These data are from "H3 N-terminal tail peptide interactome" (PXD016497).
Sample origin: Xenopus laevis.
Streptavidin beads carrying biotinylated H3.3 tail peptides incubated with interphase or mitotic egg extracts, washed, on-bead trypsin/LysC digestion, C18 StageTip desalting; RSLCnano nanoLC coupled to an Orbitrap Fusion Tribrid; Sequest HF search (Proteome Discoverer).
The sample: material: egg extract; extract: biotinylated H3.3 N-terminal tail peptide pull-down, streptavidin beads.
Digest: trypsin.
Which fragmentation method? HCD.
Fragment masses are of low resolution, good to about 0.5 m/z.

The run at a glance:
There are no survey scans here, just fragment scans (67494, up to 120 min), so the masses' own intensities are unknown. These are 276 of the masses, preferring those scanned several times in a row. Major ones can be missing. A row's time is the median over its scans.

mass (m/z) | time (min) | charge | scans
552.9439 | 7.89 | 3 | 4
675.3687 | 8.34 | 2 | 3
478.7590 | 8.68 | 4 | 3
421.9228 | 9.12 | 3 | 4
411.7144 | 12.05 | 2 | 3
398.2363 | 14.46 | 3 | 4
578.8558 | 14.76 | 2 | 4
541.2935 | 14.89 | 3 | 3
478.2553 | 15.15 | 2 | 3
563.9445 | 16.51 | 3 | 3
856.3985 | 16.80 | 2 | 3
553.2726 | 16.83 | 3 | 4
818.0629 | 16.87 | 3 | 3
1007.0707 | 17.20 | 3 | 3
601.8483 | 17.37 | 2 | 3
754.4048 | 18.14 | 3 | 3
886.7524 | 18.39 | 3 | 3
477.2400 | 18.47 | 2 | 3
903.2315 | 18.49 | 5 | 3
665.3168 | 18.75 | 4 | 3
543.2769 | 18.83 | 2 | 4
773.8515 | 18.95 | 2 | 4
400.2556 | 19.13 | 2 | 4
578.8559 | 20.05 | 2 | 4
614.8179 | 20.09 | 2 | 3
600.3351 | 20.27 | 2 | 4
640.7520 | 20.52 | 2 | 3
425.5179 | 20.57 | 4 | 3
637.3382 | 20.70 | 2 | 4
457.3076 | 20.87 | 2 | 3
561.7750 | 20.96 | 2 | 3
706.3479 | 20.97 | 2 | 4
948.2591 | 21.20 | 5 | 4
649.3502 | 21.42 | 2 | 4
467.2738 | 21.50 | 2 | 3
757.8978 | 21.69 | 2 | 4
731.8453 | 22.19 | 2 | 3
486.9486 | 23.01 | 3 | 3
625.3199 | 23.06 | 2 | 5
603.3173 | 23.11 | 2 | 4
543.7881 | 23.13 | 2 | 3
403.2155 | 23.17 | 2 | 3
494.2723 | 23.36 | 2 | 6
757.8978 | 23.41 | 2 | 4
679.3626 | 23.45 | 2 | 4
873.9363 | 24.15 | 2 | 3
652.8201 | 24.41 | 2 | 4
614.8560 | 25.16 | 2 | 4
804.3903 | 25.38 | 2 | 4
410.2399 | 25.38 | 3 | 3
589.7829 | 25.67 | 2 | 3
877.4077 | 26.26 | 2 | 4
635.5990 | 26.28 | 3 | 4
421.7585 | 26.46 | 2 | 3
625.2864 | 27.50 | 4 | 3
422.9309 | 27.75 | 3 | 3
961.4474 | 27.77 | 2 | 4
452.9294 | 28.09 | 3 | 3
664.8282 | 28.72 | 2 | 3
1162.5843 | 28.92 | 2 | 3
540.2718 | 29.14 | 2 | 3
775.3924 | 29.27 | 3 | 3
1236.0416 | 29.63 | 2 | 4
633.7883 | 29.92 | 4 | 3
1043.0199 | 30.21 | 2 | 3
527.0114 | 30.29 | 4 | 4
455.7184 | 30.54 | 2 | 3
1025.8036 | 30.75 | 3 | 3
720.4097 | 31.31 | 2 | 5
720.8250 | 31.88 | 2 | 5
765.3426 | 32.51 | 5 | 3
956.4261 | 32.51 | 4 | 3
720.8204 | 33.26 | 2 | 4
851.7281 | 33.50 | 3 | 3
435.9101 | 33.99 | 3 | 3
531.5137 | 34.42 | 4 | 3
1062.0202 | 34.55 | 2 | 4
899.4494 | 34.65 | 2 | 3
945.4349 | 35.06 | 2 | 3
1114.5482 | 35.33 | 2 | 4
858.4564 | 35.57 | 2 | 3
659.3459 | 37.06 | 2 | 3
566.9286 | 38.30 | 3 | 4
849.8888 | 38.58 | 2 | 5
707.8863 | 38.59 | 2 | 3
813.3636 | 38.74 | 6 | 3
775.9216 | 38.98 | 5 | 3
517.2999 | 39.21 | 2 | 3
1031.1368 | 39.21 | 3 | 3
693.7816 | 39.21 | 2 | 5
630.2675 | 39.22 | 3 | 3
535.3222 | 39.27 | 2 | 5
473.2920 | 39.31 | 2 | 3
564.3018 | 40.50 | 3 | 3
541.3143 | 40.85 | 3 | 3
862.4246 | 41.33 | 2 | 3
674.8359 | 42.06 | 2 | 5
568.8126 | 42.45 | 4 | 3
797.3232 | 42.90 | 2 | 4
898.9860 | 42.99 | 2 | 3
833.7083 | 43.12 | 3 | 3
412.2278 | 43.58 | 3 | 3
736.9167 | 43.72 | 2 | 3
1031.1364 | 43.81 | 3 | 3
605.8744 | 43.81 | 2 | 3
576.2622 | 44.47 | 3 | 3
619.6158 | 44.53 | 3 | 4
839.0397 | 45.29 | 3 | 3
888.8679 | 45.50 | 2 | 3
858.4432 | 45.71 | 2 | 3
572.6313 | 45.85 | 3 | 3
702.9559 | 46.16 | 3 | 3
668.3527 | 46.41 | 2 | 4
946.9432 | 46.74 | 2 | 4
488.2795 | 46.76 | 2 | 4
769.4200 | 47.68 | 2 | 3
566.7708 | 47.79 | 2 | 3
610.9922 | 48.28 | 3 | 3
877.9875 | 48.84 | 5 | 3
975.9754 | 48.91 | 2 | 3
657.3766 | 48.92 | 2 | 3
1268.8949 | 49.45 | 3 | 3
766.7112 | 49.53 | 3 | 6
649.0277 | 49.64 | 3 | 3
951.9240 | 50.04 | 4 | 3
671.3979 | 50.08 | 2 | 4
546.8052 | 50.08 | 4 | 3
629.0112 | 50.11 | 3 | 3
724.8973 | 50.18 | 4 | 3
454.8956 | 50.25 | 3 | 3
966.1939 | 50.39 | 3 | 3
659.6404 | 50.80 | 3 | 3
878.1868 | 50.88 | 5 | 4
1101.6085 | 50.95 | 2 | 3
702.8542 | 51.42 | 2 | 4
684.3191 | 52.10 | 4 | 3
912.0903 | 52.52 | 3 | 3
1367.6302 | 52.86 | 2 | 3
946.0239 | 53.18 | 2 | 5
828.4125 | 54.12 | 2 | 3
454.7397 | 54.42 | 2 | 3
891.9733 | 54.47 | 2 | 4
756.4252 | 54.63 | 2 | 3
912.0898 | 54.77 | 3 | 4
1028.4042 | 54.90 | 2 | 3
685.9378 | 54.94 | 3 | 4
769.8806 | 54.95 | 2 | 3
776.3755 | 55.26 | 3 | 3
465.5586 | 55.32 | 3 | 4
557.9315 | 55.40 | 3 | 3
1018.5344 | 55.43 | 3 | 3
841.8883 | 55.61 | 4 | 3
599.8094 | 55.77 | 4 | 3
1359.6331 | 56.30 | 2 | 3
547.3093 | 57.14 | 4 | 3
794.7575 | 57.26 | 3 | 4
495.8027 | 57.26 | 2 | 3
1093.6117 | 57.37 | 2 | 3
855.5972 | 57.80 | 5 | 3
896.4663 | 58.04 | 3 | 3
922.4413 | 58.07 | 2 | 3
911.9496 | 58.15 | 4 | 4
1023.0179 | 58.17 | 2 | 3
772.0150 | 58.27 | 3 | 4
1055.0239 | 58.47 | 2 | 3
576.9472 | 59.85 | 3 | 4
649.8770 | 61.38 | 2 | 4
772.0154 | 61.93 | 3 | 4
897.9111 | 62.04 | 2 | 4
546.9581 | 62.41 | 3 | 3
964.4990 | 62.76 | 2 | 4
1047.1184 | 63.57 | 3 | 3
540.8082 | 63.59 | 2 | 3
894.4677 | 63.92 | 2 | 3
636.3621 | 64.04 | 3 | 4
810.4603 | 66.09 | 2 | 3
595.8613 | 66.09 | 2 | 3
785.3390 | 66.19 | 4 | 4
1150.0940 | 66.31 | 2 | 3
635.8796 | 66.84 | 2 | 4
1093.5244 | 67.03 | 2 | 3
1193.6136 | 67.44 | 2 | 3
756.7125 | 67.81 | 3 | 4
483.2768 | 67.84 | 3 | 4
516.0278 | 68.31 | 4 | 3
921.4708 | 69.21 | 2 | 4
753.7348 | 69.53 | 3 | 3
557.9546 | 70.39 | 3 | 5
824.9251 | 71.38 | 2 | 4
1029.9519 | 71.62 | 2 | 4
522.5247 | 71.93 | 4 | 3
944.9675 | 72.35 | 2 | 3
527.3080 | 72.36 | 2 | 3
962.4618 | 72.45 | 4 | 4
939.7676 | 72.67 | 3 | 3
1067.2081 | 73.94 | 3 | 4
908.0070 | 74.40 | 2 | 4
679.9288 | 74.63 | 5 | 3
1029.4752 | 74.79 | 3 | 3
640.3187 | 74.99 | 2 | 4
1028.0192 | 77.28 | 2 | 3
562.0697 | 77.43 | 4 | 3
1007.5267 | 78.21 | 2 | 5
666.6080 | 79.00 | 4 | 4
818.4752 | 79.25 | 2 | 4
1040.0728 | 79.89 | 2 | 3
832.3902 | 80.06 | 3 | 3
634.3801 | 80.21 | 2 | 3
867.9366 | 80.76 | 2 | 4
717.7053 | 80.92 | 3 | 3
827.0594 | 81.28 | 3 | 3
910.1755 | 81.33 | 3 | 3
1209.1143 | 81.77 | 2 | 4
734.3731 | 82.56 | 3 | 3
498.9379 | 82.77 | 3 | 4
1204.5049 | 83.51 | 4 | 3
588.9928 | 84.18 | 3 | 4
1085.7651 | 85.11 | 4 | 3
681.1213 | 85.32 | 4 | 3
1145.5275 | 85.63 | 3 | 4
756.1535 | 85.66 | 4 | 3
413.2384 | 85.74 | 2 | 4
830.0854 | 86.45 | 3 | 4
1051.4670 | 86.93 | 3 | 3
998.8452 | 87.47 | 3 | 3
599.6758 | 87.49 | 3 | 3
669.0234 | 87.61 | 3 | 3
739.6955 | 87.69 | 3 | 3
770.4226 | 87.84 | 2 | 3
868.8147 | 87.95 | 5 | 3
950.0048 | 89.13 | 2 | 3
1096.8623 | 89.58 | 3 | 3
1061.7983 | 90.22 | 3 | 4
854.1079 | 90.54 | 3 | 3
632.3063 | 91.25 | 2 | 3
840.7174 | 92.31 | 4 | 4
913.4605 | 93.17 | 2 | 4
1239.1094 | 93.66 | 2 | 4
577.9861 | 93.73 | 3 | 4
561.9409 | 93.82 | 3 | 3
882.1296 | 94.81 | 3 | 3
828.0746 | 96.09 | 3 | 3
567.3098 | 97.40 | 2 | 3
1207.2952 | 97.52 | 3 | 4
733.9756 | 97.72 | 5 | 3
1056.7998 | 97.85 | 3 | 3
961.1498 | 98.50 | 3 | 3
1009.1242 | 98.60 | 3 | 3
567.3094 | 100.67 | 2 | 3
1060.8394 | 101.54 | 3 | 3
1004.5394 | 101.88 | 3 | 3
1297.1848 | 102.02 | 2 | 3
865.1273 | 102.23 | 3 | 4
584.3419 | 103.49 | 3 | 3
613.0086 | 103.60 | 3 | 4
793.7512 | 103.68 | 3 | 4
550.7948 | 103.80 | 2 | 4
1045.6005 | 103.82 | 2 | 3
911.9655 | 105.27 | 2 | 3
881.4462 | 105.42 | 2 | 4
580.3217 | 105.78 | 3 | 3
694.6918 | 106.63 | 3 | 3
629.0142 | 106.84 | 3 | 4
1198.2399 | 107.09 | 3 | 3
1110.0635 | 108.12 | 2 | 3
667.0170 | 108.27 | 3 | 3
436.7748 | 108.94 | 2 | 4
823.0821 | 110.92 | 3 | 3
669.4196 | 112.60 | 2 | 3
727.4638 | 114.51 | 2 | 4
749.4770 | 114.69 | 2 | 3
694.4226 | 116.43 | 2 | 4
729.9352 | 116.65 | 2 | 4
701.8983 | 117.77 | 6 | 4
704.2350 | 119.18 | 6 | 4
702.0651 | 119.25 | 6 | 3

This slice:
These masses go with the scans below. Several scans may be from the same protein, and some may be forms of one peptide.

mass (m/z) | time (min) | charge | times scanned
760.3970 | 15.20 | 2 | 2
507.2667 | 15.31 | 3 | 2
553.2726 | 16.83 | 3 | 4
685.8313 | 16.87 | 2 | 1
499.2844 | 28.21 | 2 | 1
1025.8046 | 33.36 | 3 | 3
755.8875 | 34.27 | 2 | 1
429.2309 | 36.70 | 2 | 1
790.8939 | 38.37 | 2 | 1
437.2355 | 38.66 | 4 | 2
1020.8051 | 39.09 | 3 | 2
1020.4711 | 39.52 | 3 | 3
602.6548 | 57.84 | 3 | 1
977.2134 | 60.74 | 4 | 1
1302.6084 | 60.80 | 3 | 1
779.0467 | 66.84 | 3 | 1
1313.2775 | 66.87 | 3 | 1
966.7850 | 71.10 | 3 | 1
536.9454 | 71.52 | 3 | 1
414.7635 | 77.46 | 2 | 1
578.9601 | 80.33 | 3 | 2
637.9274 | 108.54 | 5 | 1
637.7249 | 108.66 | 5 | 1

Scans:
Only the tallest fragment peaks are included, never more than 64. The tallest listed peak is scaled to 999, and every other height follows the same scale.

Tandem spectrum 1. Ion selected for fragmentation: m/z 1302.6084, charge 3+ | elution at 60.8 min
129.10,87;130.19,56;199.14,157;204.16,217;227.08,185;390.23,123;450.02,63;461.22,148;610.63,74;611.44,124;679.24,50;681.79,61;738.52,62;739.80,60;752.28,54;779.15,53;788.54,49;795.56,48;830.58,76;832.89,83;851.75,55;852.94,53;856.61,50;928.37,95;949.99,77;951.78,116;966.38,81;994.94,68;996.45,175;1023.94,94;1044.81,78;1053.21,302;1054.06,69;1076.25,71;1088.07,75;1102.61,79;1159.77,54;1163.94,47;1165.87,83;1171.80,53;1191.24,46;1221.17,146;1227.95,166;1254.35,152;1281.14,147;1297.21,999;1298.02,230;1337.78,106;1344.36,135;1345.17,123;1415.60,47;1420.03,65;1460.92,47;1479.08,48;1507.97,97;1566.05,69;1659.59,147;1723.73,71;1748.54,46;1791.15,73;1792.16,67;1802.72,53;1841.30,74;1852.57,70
Ranking:
1. LLVSMCQGNRDENQNVNAQQAEQDAQRLYQAGEGK (prob. 99%)
Source protein: Annexin (anxa7.L, Q6DCF9)
Annotated peaks: y19²⁺ (1053.21); y2 (204.16); b2 (227.08); y18²⁺ (996.45); a2 (199.14); b34³⁺ (1254.35); y5 (461.22); b29²⁺ (1659.59); y4 (390.23); y17-H2O²⁺ or y17-NH3²⁺ (951.78); b9-H2O (928.37); y1-H2O (129.10); y15²⁺ (832.89); b10 (1102.61); y21²⁺ (1159.77); y7 (752.28)

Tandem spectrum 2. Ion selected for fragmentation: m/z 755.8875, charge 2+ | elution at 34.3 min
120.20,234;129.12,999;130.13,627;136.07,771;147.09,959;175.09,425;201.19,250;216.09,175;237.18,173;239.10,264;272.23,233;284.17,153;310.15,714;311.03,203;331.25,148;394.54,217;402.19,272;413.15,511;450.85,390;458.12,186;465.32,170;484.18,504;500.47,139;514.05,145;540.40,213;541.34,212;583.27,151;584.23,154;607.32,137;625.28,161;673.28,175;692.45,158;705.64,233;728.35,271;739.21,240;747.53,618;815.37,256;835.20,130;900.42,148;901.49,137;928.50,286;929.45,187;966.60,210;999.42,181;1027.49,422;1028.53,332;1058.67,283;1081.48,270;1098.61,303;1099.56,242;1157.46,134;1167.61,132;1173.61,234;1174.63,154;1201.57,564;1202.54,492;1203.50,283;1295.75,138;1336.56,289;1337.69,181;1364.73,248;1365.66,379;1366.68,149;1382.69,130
Ranking:
1. TNSEIRNIVACYK (prob. 99%)
Source protein: Annexin (anxa7.L, Q6DCF9)
Annotated peaks: y1-H2O (129.12); y1 (147.09); imm Y (136.07); y2 (310.15); b11 (1201.57); y3 (413.15); y4 (484.18); b11 13C (1202.54); b9 (1027.49); b9 13C (1028.53); b10 (1098.61); b8 (928.50); b10-NH3 (1081.48); b7 (815.37); b12 (1364.73); b10 13C (1099.56); a11 (1173.61); y9²⁺ (540.40); y8 (966.60); b8 13C (929.45); b2 (216.09); y5 (583.27); a8 (900.42); y11 (1295.75)

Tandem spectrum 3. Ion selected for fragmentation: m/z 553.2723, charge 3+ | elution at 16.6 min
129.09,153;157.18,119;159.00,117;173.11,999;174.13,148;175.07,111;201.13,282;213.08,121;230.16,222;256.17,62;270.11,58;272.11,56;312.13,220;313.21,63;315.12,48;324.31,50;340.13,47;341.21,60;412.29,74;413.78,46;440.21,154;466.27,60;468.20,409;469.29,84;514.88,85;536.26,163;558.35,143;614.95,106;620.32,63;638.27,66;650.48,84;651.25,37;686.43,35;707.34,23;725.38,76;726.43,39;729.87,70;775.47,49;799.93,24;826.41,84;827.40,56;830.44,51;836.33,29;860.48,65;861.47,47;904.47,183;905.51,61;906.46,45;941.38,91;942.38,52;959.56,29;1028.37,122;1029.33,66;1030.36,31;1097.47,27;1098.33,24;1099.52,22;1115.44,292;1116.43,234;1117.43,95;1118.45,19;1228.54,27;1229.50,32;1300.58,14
Ranking:
1. SLSAAISSDTSGDYKR (prob. 99%)
Source protein: Annexin (anxa7.L, Q6DCF9)
Annotated peaks: a2 (173.11); y10 (1115.44); b2 (201.13); y10 13C (1116.43); y10²⁺ (558.35); y9 (1028.37); y1 (175.07); y11²⁺ (614.95); y8 (941.38); y9²⁺ (514.88); y12²⁺ (650.48); y7 (826.41); y6 (725.38); y5 (638.27); y9 13C (1029.33); y5-H2O (620.32); b4-H2O (341.21); y3 (466.27); b3-H2O (270.11); y7 13C (827.40); y8 13C (942.38); y7²⁺ (413.78); y6 13C (726.43); y11 (1228.54); y10-H2O (1097.47); y6-H2O (707.34)

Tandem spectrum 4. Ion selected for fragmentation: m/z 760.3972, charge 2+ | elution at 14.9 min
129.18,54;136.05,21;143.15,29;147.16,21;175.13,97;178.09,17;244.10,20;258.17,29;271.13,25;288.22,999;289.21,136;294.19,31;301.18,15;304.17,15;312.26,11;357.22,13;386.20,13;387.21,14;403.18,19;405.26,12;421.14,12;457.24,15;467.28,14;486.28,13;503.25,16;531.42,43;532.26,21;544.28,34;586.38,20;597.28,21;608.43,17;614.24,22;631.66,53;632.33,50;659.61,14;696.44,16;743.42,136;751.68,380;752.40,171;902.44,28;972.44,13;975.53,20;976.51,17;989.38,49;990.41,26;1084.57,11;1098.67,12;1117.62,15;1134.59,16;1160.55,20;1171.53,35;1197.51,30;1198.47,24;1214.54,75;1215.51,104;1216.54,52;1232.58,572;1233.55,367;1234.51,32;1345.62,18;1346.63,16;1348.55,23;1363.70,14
Ranking:
1. QEFGREIEKDIR (prob. 99%)
Source protein: Annexin (anxa7.L, Q6DCF9)
Annotated peaks: y2 (288.22); b10 (1232.58); parent-H2O²⁺ (751.68); b10 13C (1233.55); b10-NH3 (1215.51); y1 (175.13); b10-H2O (1214.54); b10-NH3 13C (1216.54); b8 (989.38); y4 (531.42); b2 (258.17); y7 (902.44); b8 13C (990.41); y2-NH3 (271.13); b9 (1117.62)

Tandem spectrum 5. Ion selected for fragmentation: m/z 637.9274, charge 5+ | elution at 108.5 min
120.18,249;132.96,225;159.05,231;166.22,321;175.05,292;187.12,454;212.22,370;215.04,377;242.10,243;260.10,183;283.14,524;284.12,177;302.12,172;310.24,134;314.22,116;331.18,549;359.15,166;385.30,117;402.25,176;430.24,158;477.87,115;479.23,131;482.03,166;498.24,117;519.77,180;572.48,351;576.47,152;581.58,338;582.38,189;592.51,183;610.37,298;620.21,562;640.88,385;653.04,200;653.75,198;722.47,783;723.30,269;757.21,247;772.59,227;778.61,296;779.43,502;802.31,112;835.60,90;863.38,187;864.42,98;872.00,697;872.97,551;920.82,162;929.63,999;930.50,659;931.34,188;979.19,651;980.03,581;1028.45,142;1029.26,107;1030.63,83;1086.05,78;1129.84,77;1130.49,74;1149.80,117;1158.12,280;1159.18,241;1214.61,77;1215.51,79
Ranking:
1. ITIPNAFLGSDVVDWLYHHVEGFQDRR via the M+1 peak (prob. 99%)
Source protein: Segment polarity protein dishevelled homolog DVL-2-like isoform X1 (LOC108703580, A0A8J1MU08)
Annotated peaks: y14²⁺ (929.63); y13²⁺ (872.00); y15²⁺ (979.19); y14³⁺ (620.21); y2 (331.18); a2 (187.12); y10²⁺ (640.88); b2 (215.04); y9²⁺ (572.48); y13³⁺ (581.58); y2²⁺ (166.22); b6 (610.37); y1 (175.05); y19²⁺ (1158.12); imm F (120.18); b7 (757.21); imm W (159.05); y19³⁺ (772.59); y15³⁺ (653.04); y16²⁺ (1028.45); b3-H2O (310.24); y2-NH3 (314.22); y17²⁺ (1086.05); y20²⁺ (1214.61); b20-H2O²⁺ (1130.49)

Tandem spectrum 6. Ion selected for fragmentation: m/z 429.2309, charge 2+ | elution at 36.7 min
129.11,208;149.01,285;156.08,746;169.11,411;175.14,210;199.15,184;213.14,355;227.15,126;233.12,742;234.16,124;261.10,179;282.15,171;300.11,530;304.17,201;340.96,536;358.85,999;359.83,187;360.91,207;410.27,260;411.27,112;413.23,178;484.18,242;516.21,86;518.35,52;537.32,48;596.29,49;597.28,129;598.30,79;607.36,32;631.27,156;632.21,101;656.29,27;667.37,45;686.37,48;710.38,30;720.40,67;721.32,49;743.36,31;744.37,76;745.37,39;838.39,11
Ranking:
1. M[Oxidation]LLAISGH (prob. 99%)
Source protein: Annexin (anxa7.L, Q6DCF9)
Annotated peaks: y1 (156.08); a2 (233.12); y3 (300.11); y2 (213.14); y5 (484.18); b2 (261.10); y4 (413.23); y3-H2O (282.15); y6 (597.28); y7 (710.38)

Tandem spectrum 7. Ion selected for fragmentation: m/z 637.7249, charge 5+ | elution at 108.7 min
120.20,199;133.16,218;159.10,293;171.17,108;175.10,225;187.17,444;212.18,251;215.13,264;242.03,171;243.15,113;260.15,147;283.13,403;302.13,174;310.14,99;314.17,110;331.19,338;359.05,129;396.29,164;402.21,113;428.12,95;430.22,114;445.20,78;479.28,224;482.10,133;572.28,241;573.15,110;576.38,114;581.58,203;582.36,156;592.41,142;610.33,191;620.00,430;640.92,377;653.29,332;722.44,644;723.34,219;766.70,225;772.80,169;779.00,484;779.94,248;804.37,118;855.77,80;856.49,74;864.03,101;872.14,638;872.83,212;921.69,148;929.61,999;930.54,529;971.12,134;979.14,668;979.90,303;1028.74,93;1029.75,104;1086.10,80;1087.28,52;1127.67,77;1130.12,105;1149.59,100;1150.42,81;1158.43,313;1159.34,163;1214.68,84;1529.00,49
Ranking:
1. ITIPNAFLGSDVVDWLYHHVEGFQDRR (prob. 99%)
Source protein: Segment polarity protein dishevelled homolog DVL-2-like isoform X1 (LOC108703580, A0A8J1MU08)
Annotated peaks: y14²⁺ (929.61); y15²⁺ (979.14); y13²⁺ (872.14); y12²⁺ (779.00); a2 (187.17); y14³⁺ (620.00); y10²⁺ (640.92); y2 (331.19); y15³⁺ (653.29); y19²⁺ (1158.43); imm W (159.10); b2 (215.13); y9²⁺ (572.28); y1 (175.10); imm F (120.20); b6 (610.33); b6-H2O (592.41); y2-NH3 (314.17); b3-H2O (310.14); y3-H2O (428.12); y16²⁺ (1028.74); y20²⁺ (1214.68); y17²⁺ (1086.10); y7-H2O²⁺ (445.20)

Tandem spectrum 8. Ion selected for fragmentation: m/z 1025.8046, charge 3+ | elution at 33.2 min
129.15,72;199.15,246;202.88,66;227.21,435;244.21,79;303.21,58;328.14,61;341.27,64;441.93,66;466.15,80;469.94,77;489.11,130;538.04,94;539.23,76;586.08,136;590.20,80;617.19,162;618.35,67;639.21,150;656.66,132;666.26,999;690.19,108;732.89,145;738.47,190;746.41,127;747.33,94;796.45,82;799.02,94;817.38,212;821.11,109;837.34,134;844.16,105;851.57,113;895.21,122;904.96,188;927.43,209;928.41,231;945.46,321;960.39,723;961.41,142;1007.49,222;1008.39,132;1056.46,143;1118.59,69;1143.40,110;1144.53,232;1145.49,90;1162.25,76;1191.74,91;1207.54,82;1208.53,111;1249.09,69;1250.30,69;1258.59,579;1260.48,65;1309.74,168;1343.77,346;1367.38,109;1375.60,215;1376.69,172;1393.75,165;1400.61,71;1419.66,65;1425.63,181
Ranking:
1. LLVSM[Oxidation]CQGNRDENQNVNAQQAEQDAQR (prob. 99%)
Source protein: Annexin (anxa7.L, Q6DCF9)
Annotated peaks: y11 (1258.59); b2 (227.21); y8 (945.46); a2 (199.15); y10 (1144.53); y8-NH3 (928.41); y24²⁺ (1375.60); y7 (817.38); y8-H2O (927.43); y5 or b11²⁺ (617.19); y9-NH3 (1056.46); y4 (489.11); y6 (746.41); y20²⁺ (1143.40); y10 13C (1145.49); y21²⁺ (1207.54); b10 (1118.59); y2 (303.21)

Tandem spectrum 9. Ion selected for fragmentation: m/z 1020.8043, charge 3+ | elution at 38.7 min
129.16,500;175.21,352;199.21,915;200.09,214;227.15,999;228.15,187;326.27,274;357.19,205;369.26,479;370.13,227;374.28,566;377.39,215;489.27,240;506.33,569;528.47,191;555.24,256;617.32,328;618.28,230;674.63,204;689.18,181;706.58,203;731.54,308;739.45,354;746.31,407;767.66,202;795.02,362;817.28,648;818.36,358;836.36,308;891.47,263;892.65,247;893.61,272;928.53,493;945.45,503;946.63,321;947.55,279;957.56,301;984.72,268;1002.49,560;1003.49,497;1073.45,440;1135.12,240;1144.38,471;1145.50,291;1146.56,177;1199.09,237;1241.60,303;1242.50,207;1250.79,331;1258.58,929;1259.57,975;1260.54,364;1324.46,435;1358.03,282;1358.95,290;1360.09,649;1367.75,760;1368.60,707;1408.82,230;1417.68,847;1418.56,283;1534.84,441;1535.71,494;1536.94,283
Ranking:
1. LLVSMCQGN[Deamidated]RDENQNVNAQQAEQDAQR (prob. 25%)
2. LLVSMCQGNRDENQNVN[Deamidated]AQQAEQDAQR (prob. 20%)
3. LLVSMCQ[Deamidated]GNRDENQNVNAQQAEQDAQR (prob. 15%)
4. LLVSMCQGNRDENQNVNAQQAEQDAQR via the M+1 peak (prob. 10%)
Source protein: Annexin (anxa7.L, Q6DCF9), if the peptide is right
Annotated peaks (top candidate): b2 (227.15); y11 (1258.58); a2 (199.21); y25²⁺ (1417.68); y7 (817.28); y3 (374.28); y8 (945.45); y10 (1144.38); y9 (1073.45); y23²⁺ (1324.46); y6 (746.31); y7 13C (818.36); y1 (175.21); y5 (617.32); y8 13C (946.63); b13²⁺ (731.54); y10 13C (1145.50); y24-H2O²⁺ (1358.95); b3 (326.27); y4 (489.27); y25-H2O²⁺ (1408.82); y3-NH3 (357.19); b12²⁺ (674.63)

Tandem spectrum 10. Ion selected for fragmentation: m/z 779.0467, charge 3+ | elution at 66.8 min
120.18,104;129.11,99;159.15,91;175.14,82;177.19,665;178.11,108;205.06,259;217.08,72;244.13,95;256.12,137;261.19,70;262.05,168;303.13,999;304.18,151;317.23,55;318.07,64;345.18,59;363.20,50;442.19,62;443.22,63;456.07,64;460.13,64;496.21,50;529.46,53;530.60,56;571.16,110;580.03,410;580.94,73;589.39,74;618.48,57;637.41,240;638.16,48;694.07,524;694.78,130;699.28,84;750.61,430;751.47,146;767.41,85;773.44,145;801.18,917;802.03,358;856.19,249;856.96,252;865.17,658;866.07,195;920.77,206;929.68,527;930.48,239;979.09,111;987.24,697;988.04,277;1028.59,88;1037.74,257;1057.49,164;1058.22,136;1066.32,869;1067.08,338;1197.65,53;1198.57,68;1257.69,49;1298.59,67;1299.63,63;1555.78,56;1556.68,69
Ranking:
1. GFGTDEQTIIDVVANRSNDQR (prob. 99%)
Source protein: Annexin (anxa7.L, Q6DCF9)
Annotated peaks: y2 (303.13); y14²⁺ (801.18); y19²⁺ (1066.32); y17²⁺ (987.24); a2 (177.19); y15²⁺ (865.17); y16²⁺ (929.68); y12²⁺ (694.07); y13²⁺ (750.61); y10²⁺ (580.03); b2 (205.06); y18²⁺ (1037.74); y15-H2O²⁺ (856.19); y11²⁺ (637.41); y16-H2O²⁺ or y16-NH3²⁺ (920.77); b3 (262.05); y19-NH3²⁺ or y19-H2O²⁺ (1057.49); parent-H2O³⁺ (773.44); imm F (120.18); b3-H2O (244.13); y18-H2O²⁺ (1028.59); y1 (175.14); b11²⁺ (589.39); b5-H2O (460.13); b4-H2O (345.18); b4 (363.20)

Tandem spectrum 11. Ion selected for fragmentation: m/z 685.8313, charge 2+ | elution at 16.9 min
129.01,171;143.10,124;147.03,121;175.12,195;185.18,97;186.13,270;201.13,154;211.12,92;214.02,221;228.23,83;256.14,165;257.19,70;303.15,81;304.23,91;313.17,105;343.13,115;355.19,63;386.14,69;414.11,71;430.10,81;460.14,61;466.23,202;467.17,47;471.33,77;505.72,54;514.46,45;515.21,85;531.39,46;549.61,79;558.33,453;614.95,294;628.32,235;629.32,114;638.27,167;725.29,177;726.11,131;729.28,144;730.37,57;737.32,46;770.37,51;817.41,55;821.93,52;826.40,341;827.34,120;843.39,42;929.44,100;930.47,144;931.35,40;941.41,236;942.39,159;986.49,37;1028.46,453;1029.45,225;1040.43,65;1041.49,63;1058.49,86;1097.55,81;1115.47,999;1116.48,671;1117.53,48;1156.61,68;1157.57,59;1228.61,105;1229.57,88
Relative to scan 3, the neutral mass is about 287.15 Da lighter. Recurring here: that scan's y7, y8, y9, y9²⁺, y10, y10²⁺, y11 and y11²⁺.
Ranking:
1. AAISSDTSGDYKR (prob. 99%)
Source protein: Annexin (anxa7.L, Q6DCF9)
Annotated peaks: y10 (1115.47); y10 13C (1116.48); y9 (1028.46); y10²⁺ (558.33); y7 (826.40); y11²⁺ (614.95); y8 (941.41); b7-H2O (628.32); y9 13C (1029.45); y3 (466.23); y1 (175.12); y6 (725.29); y5 (638.27); b3 (256.14); y8 13C (942.39); b2 (143.10); y7 13C (827.34); b4 (343.13); b7-H2O 13C (629.32); y11 (1228.61); y11 13C (1229.57); y9²⁺ (515.21); a3 (228.23); y10-H2O (1097.55); y2 (303.15); b5 (430.10); y8²⁺ (471.33); a11 (1040.43); y9-H2O²⁺ (505.72); y3 13C (467.17)

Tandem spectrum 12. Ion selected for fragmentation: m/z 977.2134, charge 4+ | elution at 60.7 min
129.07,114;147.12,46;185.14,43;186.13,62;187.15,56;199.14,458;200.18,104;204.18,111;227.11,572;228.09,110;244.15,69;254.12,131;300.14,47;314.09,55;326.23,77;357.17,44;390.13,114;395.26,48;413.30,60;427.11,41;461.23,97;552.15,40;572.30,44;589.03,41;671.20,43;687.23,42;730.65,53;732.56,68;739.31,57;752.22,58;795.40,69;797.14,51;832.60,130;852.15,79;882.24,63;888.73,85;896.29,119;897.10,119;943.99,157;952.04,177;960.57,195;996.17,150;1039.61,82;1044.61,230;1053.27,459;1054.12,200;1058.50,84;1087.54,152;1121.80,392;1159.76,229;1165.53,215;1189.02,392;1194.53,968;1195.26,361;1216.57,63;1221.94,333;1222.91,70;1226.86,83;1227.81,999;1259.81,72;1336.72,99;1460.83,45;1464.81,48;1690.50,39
The same neutral mass as scan 1, in a different charge state and at about the same time. Recurring here: scan 1's b2, y2, y4, y5, y7, y18²⁺, y19²⁺ and y21²⁺.
Ranking:
1. LLVSMCQGNRDENQNVNAQQAEQDAQRLYQAGEGK (prob. 99%)
Source protein: Annexin (anxa7.L, Q6DCF9)
Annotated peaks: y32³⁺ (1194.53); b2 (227.11); y19²⁺ (1053.27); a2 (199.14); y30³⁺ or b20²⁺ (1121.80); b22²⁺ (1221.94); y21²⁺ (1159.76); y31³⁺ (1165.53); y17²⁺ (960.57); y29³⁺ (1087.54); y18²⁺ (996.17); y15²⁺ or b8 (832.60); y4 (390.13); y1-H2O (129.07); y2 (204.18); y5 (461.23); b15²⁺ (852.15); b3 (326.23); y13²⁺ (732.56); y2-H2O (186.13); b4 (413.30); y7 (752.22); y14²⁺ (797.14); b4-H2O (395.26); y1 (147.12); b13 (1460.83); y6-NH3 (572.30)

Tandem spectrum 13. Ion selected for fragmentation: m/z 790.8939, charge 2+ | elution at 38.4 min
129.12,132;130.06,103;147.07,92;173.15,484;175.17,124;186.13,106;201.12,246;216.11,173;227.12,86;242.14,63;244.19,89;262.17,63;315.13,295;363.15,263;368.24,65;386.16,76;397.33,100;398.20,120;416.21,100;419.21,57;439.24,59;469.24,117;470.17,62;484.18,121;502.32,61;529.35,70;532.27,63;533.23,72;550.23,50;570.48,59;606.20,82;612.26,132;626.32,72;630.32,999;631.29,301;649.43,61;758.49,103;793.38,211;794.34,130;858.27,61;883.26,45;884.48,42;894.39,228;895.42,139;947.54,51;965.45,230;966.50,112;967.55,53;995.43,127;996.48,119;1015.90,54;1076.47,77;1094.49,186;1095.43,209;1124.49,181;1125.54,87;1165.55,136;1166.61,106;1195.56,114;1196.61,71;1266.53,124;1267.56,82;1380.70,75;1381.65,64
Ranking:
1. SINTAEATYPGITDK (prob. 99%)
Source protein: Serine/threonine-protein kinase 26 (stk26.L, A0A8J0TJL1)
Annotated peaks: y6 (630.32); a2 (173.15); y6 13C (631.29); b3 (315.13); y3 (363.15); b2 (201.12); y9 (965.45); y8 (894.39); y7 (793.38); y10 (1094.49); y8 13C (895.42); y11 (1165.55); y1-H2O (129.12); y6-H2O (612.26); y7 13C (794.34); y12 (1266.53); b4-H2O (398.20); b5-H2O (469.24); y9 13C (966.50); y11 13C (1166.61); y7²⁺ (397.33); b4 (416.21); y1 (147.07); y2-H2O (244.19); y12 13C (1267.56); y10-H2O (1076.47); y13 (1380.70); y5 (533.23); y13 13C (1381.65); y2 (262.17); y9-H2O (947.54)

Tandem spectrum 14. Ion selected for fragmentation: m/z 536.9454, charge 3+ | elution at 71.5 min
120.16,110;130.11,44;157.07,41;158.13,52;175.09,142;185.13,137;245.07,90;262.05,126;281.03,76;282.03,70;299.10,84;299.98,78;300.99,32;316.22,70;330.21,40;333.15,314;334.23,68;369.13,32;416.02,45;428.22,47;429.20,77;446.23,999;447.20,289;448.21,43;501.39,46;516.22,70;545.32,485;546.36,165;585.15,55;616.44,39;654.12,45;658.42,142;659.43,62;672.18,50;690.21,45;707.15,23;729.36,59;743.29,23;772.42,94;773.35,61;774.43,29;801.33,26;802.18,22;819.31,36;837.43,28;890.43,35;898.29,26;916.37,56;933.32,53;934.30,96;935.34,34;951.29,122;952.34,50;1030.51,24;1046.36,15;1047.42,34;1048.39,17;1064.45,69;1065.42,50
Ranking:
1. LGTDESSFNLVLASR (prob. 99%)
Source protein: Annexin (anxa7.L, Q6DCF9)
Annotated peaks: y4 (446.23); y5 (545.32); y3 (333.15); y4 13C (447.20); y5 13C (546.36); y6 (658.42); y1 (175.09); y2 (262.05); b9 (951.29); imm F (120.16); b9-NH3 (934.30); y7 (772.42); y2-NH3 (245.07); y4-NH3 (429.20); b5 (516.22); b10 (1064.45); y6 13C (659.43); y7 13C (773.35); b9-H2O (933.32); b9 13C (952.34); b10 13C (1065.42); y4-H2O (428.22); b7 (690.21); y1-H2O (157.07); b8-H2O (819.31); b9-NH3 13C (935.34); b10-NH3 (1047.42); b4-H2O (369.13); b8 (837.43); b10-NH3 13C (1048.39); b10-H2O (1046.36)

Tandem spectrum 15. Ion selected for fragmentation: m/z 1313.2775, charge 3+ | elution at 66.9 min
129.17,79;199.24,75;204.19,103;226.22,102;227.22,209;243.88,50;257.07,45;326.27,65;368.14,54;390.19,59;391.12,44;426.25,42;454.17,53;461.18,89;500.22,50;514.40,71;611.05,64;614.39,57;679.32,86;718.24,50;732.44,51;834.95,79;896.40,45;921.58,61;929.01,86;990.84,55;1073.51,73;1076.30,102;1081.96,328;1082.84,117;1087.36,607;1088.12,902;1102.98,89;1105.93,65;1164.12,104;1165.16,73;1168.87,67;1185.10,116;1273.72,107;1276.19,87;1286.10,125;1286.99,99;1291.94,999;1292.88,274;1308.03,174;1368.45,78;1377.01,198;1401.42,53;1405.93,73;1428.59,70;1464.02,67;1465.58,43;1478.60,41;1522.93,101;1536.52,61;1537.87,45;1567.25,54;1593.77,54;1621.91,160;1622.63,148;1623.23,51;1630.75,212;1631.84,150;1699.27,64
Ranking:
1. LLVSMC[Dioxidation]QGNRDENQNVNAQQAEQDAQRLYQAGEGK (prob. 25%)
2. LLVSM[Dioxidation]CQGNRDENQNVNAQQAEQDAQRLYQAGEGK (prob. 15%)
The doubt is over which residue is modified.
Source protein: Annexin (anxa7.L, Q6DCF9), if the peptide is right
Annotated peaks (top candidate): y29³⁺ (1087.36); y29²⁺ (1630.75); b2 (227.22); y2 (204.19); y20²⁺ (1102.98); y5 (461.18); b6 (679.32); y1-H2O (129.17); a2 (199.24); b3 (326.27); y11²⁺ (611.05); y4 (390.19); b28²⁺ (1593.77); y13²⁺ (732.44); y16²⁺ (896.40)

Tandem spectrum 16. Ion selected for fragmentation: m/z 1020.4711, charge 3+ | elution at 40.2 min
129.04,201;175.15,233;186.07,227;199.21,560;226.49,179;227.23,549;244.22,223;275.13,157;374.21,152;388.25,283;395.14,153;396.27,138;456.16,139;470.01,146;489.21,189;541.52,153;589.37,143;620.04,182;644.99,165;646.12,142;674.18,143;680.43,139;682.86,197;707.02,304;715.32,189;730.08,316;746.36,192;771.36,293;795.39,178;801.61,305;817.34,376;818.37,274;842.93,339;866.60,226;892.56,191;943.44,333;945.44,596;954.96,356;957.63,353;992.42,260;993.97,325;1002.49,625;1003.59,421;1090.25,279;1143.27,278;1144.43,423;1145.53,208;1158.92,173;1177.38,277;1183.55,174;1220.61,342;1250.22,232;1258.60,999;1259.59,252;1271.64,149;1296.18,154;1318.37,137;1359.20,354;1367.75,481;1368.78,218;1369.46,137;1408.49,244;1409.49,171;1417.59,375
Relative to scan 8, the neutral mass is about 16.00 Da lighter. The peaks in common include scan 8's b2, y4, y6, y7, y8, y10, y11 and y20²⁺. Moved by the same mass, divided by the ion's charge: that scan's y24²⁺ to 1367.75.
Ranking:
1. LLVSMCQGNRDENQNVNAQQAEQDAQR (prob. 99%)
Source protein: Annexin (anxa7.L, Q6DCF9)
Annotated peaks: y11 (1258.60); y8 (945.44); a2 (199.21); b2 (227.23); y24²⁺ (1367.75); y10 (1144.43); y7 (817.34); y25²⁺ (1417.59); b15-H2O²⁺ (842.93); b18²⁺ (993.97); b7²⁺ (388.25); y20²⁺ (1143.27); y11 13C (1259.59); y1 (175.15); y10 13C (1145.53); y6 (746.36); b16-H2O²⁺ (892.56); y4 (489.21); y3 (374.21)

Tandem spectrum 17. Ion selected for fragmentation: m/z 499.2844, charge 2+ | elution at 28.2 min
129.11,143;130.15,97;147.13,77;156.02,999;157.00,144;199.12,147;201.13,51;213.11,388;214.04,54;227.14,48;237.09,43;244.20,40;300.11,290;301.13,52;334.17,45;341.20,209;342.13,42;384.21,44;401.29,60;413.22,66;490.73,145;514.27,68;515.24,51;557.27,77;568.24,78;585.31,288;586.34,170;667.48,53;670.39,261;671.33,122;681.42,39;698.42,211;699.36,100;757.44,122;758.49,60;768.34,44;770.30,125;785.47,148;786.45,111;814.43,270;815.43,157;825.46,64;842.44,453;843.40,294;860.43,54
Against scan 6, this peptide measures about 140.11 Da heavier. Recurring here: that scan's y1, y2, y3 and y4. Shifted by that mass: that scan's b2 to 401.29 (b3 here).
Ranking:
1. RMLLAISGH (prob. 99%)
Source protein: Annexin (anxa7.L, Q6DCF9)
Annotated peaks: y1 (156.02); b8 (842.44); y2 (213.11); b8 13C (843.40); y3 (300.11); b5 (585.31); a8 (814.43); a6 (670.39); b6 (698.42); b7 (785.47); a1 (129.11); a7 (757.44); b6 13C (699.36); b5-NH3 (568.24); a5 (557.27); b4 (514.27); y4 (413.22); b8-NH3 (825.46); b3 (401.29); b3-NH3 (384.21); b7-NH3 (768.34); b6-NH3 (681.42)

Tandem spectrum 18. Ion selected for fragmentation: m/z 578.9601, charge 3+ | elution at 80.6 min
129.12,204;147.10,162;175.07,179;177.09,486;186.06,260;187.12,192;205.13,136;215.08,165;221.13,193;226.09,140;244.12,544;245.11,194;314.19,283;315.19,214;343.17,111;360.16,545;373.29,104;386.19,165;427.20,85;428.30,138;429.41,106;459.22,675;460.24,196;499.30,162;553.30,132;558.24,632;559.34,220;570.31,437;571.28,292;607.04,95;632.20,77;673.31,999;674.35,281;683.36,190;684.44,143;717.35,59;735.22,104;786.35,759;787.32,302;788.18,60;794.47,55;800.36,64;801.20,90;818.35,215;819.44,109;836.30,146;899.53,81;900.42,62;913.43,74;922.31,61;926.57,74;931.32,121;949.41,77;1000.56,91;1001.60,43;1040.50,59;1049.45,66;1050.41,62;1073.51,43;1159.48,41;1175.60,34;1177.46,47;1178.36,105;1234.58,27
Ranking:
1. GFGTDEQTIIDVVANR (prob. 99%)
Source protein: Annexin (anxa7.L, Q6DCF9)
Annotated peaks: y6 (673.31); y7 (786.35); y4 (459.22); y5 (558.24); y3 (360.16); b3-H2O (244.12); a2 (177.09); y7 13C (787.32); y6 13C (674.35); y5 13C (559.34); y4 13C (460.24); y1 (175.07); b8 (836.30); b2 (205.13); b9-H2O (931.32); y3-NH3 (343.17); b7 (735.22); b6 (607.04); y9 (1000.56); y8 (899.53); b9 (949.41); b7-H2O (717.35); b11 (1177.46); y9 13C (1001.60); b11-H2O (1159.48)

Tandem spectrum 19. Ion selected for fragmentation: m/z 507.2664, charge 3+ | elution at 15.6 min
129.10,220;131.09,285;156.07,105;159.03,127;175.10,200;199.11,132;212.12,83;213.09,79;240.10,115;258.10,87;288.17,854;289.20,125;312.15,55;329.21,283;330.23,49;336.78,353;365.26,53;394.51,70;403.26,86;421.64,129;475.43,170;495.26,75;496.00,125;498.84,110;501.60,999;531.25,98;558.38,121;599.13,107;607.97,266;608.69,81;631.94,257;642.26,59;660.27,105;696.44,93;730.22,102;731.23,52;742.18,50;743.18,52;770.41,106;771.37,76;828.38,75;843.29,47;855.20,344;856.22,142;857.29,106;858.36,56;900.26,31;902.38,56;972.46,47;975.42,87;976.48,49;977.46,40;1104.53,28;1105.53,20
The same neutral mass as scan 4, in a different charge state. Shared peaks include scan 4's b2, y1, y2, y4 and y7.
Ranking:
1. QEFGREIEKDIR (prob. 99%)
Source protein: Annexin (anxa7.L, Q6DCF9)
Annotated peaks: parent-H2O³⁺ (501.60); y2 (288.17); b10-H2O²⁺ (607.97); y10²⁺ (631.94); y1 (175.10); b7-H2O²⁺ or y10³⁺ (421.64); y9²⁺ (558.38); b2-H2O (240.10); y5 (660.27); y4 (531.25); y11²⁺ (696.44); b2 (258.10); y3 (403.26); b8²⁺ (495.26); y5-H2O (642.26); y7 (902.38); b6-H2O²⁺ (365.26); b8-NH3 (972.46); b7-NH3 (843.29)

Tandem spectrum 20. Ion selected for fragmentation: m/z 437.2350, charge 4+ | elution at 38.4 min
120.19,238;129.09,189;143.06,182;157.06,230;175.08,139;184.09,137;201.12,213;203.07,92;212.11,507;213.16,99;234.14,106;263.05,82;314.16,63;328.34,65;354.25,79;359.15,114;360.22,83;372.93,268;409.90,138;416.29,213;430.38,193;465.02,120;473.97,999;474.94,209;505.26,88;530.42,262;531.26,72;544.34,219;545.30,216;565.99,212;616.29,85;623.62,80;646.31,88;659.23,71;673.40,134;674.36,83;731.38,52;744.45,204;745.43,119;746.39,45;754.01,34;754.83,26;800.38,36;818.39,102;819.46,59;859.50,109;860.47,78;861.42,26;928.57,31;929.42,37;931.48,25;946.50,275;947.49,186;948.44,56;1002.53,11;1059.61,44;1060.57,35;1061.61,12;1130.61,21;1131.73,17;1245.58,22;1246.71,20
Ranking:
1. AAPNFDALSDAEKLRK (prob. 99%)
Source protein: Annexin (anxa7.L, Q6DCF9)
Annotated peaks: y8²⁺ (473.97); a3 (212.11); y8 (946.50); y6²⁺ (372.93); y9²⁺ (530.42); imm F (120.19); y4 (544.34); y3 (416.29); y10²⁺ (565.99); y6 (744.45); y7²⁺ (430.38); y1-H2O (129.09); y8 13C (947.49); b2 (143.06); y5 (673.40); y12³⁺ or y8-H2O²⁺ (465.02); y6 13C (745.43); y7 (859.50); b6 (616.29); y11²⁺ (623.62); b4 (354.25); y7 13C (860.47); a7 (659.23); y9 (1059.61); y8-NH3 (929.42); y9 13C (1060.57); y13²⁺ (754.01); y8-H2O (928.57); y11 (1245.58); y10 (1130.61); y11 13C (1246.71); y10 13C (1131.73); b10 (1002.53)

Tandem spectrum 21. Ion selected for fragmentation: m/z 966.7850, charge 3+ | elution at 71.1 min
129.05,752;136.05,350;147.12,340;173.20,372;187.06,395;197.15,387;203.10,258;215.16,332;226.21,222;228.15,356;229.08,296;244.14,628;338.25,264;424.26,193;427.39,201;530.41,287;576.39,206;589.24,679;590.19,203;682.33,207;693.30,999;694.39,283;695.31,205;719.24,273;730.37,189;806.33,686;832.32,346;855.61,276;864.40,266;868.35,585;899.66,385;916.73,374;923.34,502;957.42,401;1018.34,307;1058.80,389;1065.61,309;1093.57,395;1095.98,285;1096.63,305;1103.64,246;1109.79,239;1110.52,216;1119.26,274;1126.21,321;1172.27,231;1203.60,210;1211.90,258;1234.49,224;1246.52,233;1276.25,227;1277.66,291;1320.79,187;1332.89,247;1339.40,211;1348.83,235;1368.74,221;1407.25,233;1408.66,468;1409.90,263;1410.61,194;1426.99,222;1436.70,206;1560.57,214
Ranking:
1. AMDQDFGVVKEEISDDNAKLPCFNGR (prob. 90%)
Source protein: Segment polarity protein dishevelled homolog DVL-2-like isoform X1 (LOC108703580, A0A8J1MU08)
Annotated peaks: y6 (693.30); y7 (806.33); y24³⁺ (899.66); y18²⁺ (1018.34); y20²⁺ (1095.98); y6 13C (694.39); y13²⁺ (719.24); b8 (864.40); b2 (203.10); b20²⁺ (1103.64); y24²⁺ (1348.83); y11 (1234.49); b22²⁺ or b11-NH3 (1203.60); y13 (1436.70)

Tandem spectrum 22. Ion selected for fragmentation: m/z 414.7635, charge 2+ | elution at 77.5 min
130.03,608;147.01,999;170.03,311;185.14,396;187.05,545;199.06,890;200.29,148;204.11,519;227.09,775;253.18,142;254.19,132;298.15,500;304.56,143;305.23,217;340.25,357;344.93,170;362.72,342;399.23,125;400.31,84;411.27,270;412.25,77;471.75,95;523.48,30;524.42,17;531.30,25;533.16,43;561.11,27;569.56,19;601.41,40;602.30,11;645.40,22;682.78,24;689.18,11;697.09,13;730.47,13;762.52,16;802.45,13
Ranking:
1. LLLAITGQ (prob. 99%)
Source protein: a variant or close relative of Annexin (anxa7.L, Q6DCF9)
Annotated peaks: y1 (147.01); a2 (199.06); b2 (227.09); y1-NH3 (130.03); y2-NH3 (187.05); y2 (204.11); b3 (340.25); b4 (411.27); y3 (305.23); b4 13C (412.25); b5 (524.42)

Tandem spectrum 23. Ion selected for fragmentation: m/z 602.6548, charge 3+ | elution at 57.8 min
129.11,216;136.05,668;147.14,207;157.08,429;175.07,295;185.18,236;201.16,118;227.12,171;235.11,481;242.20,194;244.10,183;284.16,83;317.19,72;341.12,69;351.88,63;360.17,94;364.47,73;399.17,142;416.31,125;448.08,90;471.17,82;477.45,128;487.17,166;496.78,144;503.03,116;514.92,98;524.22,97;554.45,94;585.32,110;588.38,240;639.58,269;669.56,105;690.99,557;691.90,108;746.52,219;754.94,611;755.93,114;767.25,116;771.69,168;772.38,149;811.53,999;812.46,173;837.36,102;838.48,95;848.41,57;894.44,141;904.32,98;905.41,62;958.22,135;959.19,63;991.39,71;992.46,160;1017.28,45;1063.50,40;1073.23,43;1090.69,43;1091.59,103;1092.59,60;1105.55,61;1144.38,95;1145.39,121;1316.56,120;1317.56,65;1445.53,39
Ranking:
1. AILQCAVNRPAFFAER (prob. 98%)
Source protein: a variant or close relative of Annexin (anxa7.L, Q6DCF9)
Annotated peaks: y14²⁺ (811.53); y13²⁺ (754.94); y12²⁺ (690.99); a2 or y1-H2O (157.08); y1 (175.07); y11²⁺ (639.58); b2 (185.18); y5 (669.56); y7 (837.36); y9²⁺ (554.45); y9-NH3 (1090.69)

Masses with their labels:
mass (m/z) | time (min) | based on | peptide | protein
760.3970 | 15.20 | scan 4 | QEFGREIEKDIR | anxa7.L
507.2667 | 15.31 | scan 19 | QEFGREIEKDIR | anxa7.L
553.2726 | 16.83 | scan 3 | SLSAAISSDTSGDYKR | anxa7.L
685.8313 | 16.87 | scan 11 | AAISSDTSGDYKR | anxa7.L
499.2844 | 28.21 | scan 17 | RMLLAISGH | anxa7.L
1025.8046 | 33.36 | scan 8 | LLVSM[Oxidation]CQGNRDENQNVNAQQAEQDAQR | anxa7.L
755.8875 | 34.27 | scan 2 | TNSEIRNIVACYK | anxa7.L
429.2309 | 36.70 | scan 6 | M[Oxidation]LLAISGH | anxa7.L
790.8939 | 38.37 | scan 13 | SINTAEATYPGITDK | stk26.L
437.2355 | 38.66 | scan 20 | AAPNFDALSDAEKLRK | anxa7.L
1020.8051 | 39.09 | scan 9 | LLVSMCQGN[Deamidated]RDENQNVNAQQAEQDAQR (only a guess) | anxa7.L, if the peptide is right
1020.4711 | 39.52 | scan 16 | LLVSMCQGNRDENQNVNAQQAEQDAQR | anxa7.L
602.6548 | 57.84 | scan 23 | AILQCAVNRPAFFAER | a variant or close relative of anxa7.L
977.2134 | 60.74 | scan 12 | LLVSMCQGNRDENQNVNAQQAEQDAQRLYQAGEGK | anxa7.L
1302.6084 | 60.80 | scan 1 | LLVSMCQGNRDENQNVNAQQAEQDAQRLYQAGEGK | anxa7.L
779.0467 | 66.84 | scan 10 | GFGTDEQTIIDVVANRSNDQR | anxa7.L
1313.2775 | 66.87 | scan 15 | LLVSMC[Dioxidation]QGNRDENQNVNAQQAEQDAQRLYQAGEGK (only a guess) | anxa7.L, if the peptide is right
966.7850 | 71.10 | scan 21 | AMDQDFGVVKEEISDDNAKLPCFNGR | Segment polarity protein dishevelled homolog DVL-2-like isoform X1 (A0A8J1MU08)
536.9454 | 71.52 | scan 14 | LGTDESSFNLVLASR | anxa7.L
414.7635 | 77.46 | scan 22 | LLLAITGQ | a variant or close relative of anxa7.L
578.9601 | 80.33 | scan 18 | GFGTDEQTIIDVVANR | anxa7.L
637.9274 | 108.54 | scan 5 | ITIPNAFLGSDVVDWLYHHVEGFQDRR via the M+1 peak | Segment polarity protein dishevelled homolog DVL-2-like isoform X1 (A0A8J1MU08)
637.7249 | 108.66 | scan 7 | ITIPNAFLGSDVVDWLYHHVEGFQDRR | Segment polarity protein dishevelled homolog DVL-2-like isoform X1 (A0A8J1MU08)

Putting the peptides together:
- Scans 1, 2, 3, 4, 6, 8, 10, 11, 12, 14, 16, 17, 18, 19, 20, 22 and 23: 14 peptides of Annexin (anxa7.L, Q6DCF9) or of its close relatives. Scans 9 and 15 may belong here too.
- Scans 5, 7 and 21: 2 peptides of Segment polarity protein dishevelled homolog DVL-2-like isoform X1 (LOC108703580, A0A8J1MU08). These scans cover residues 48-73 and 439-465 of its 730 residues.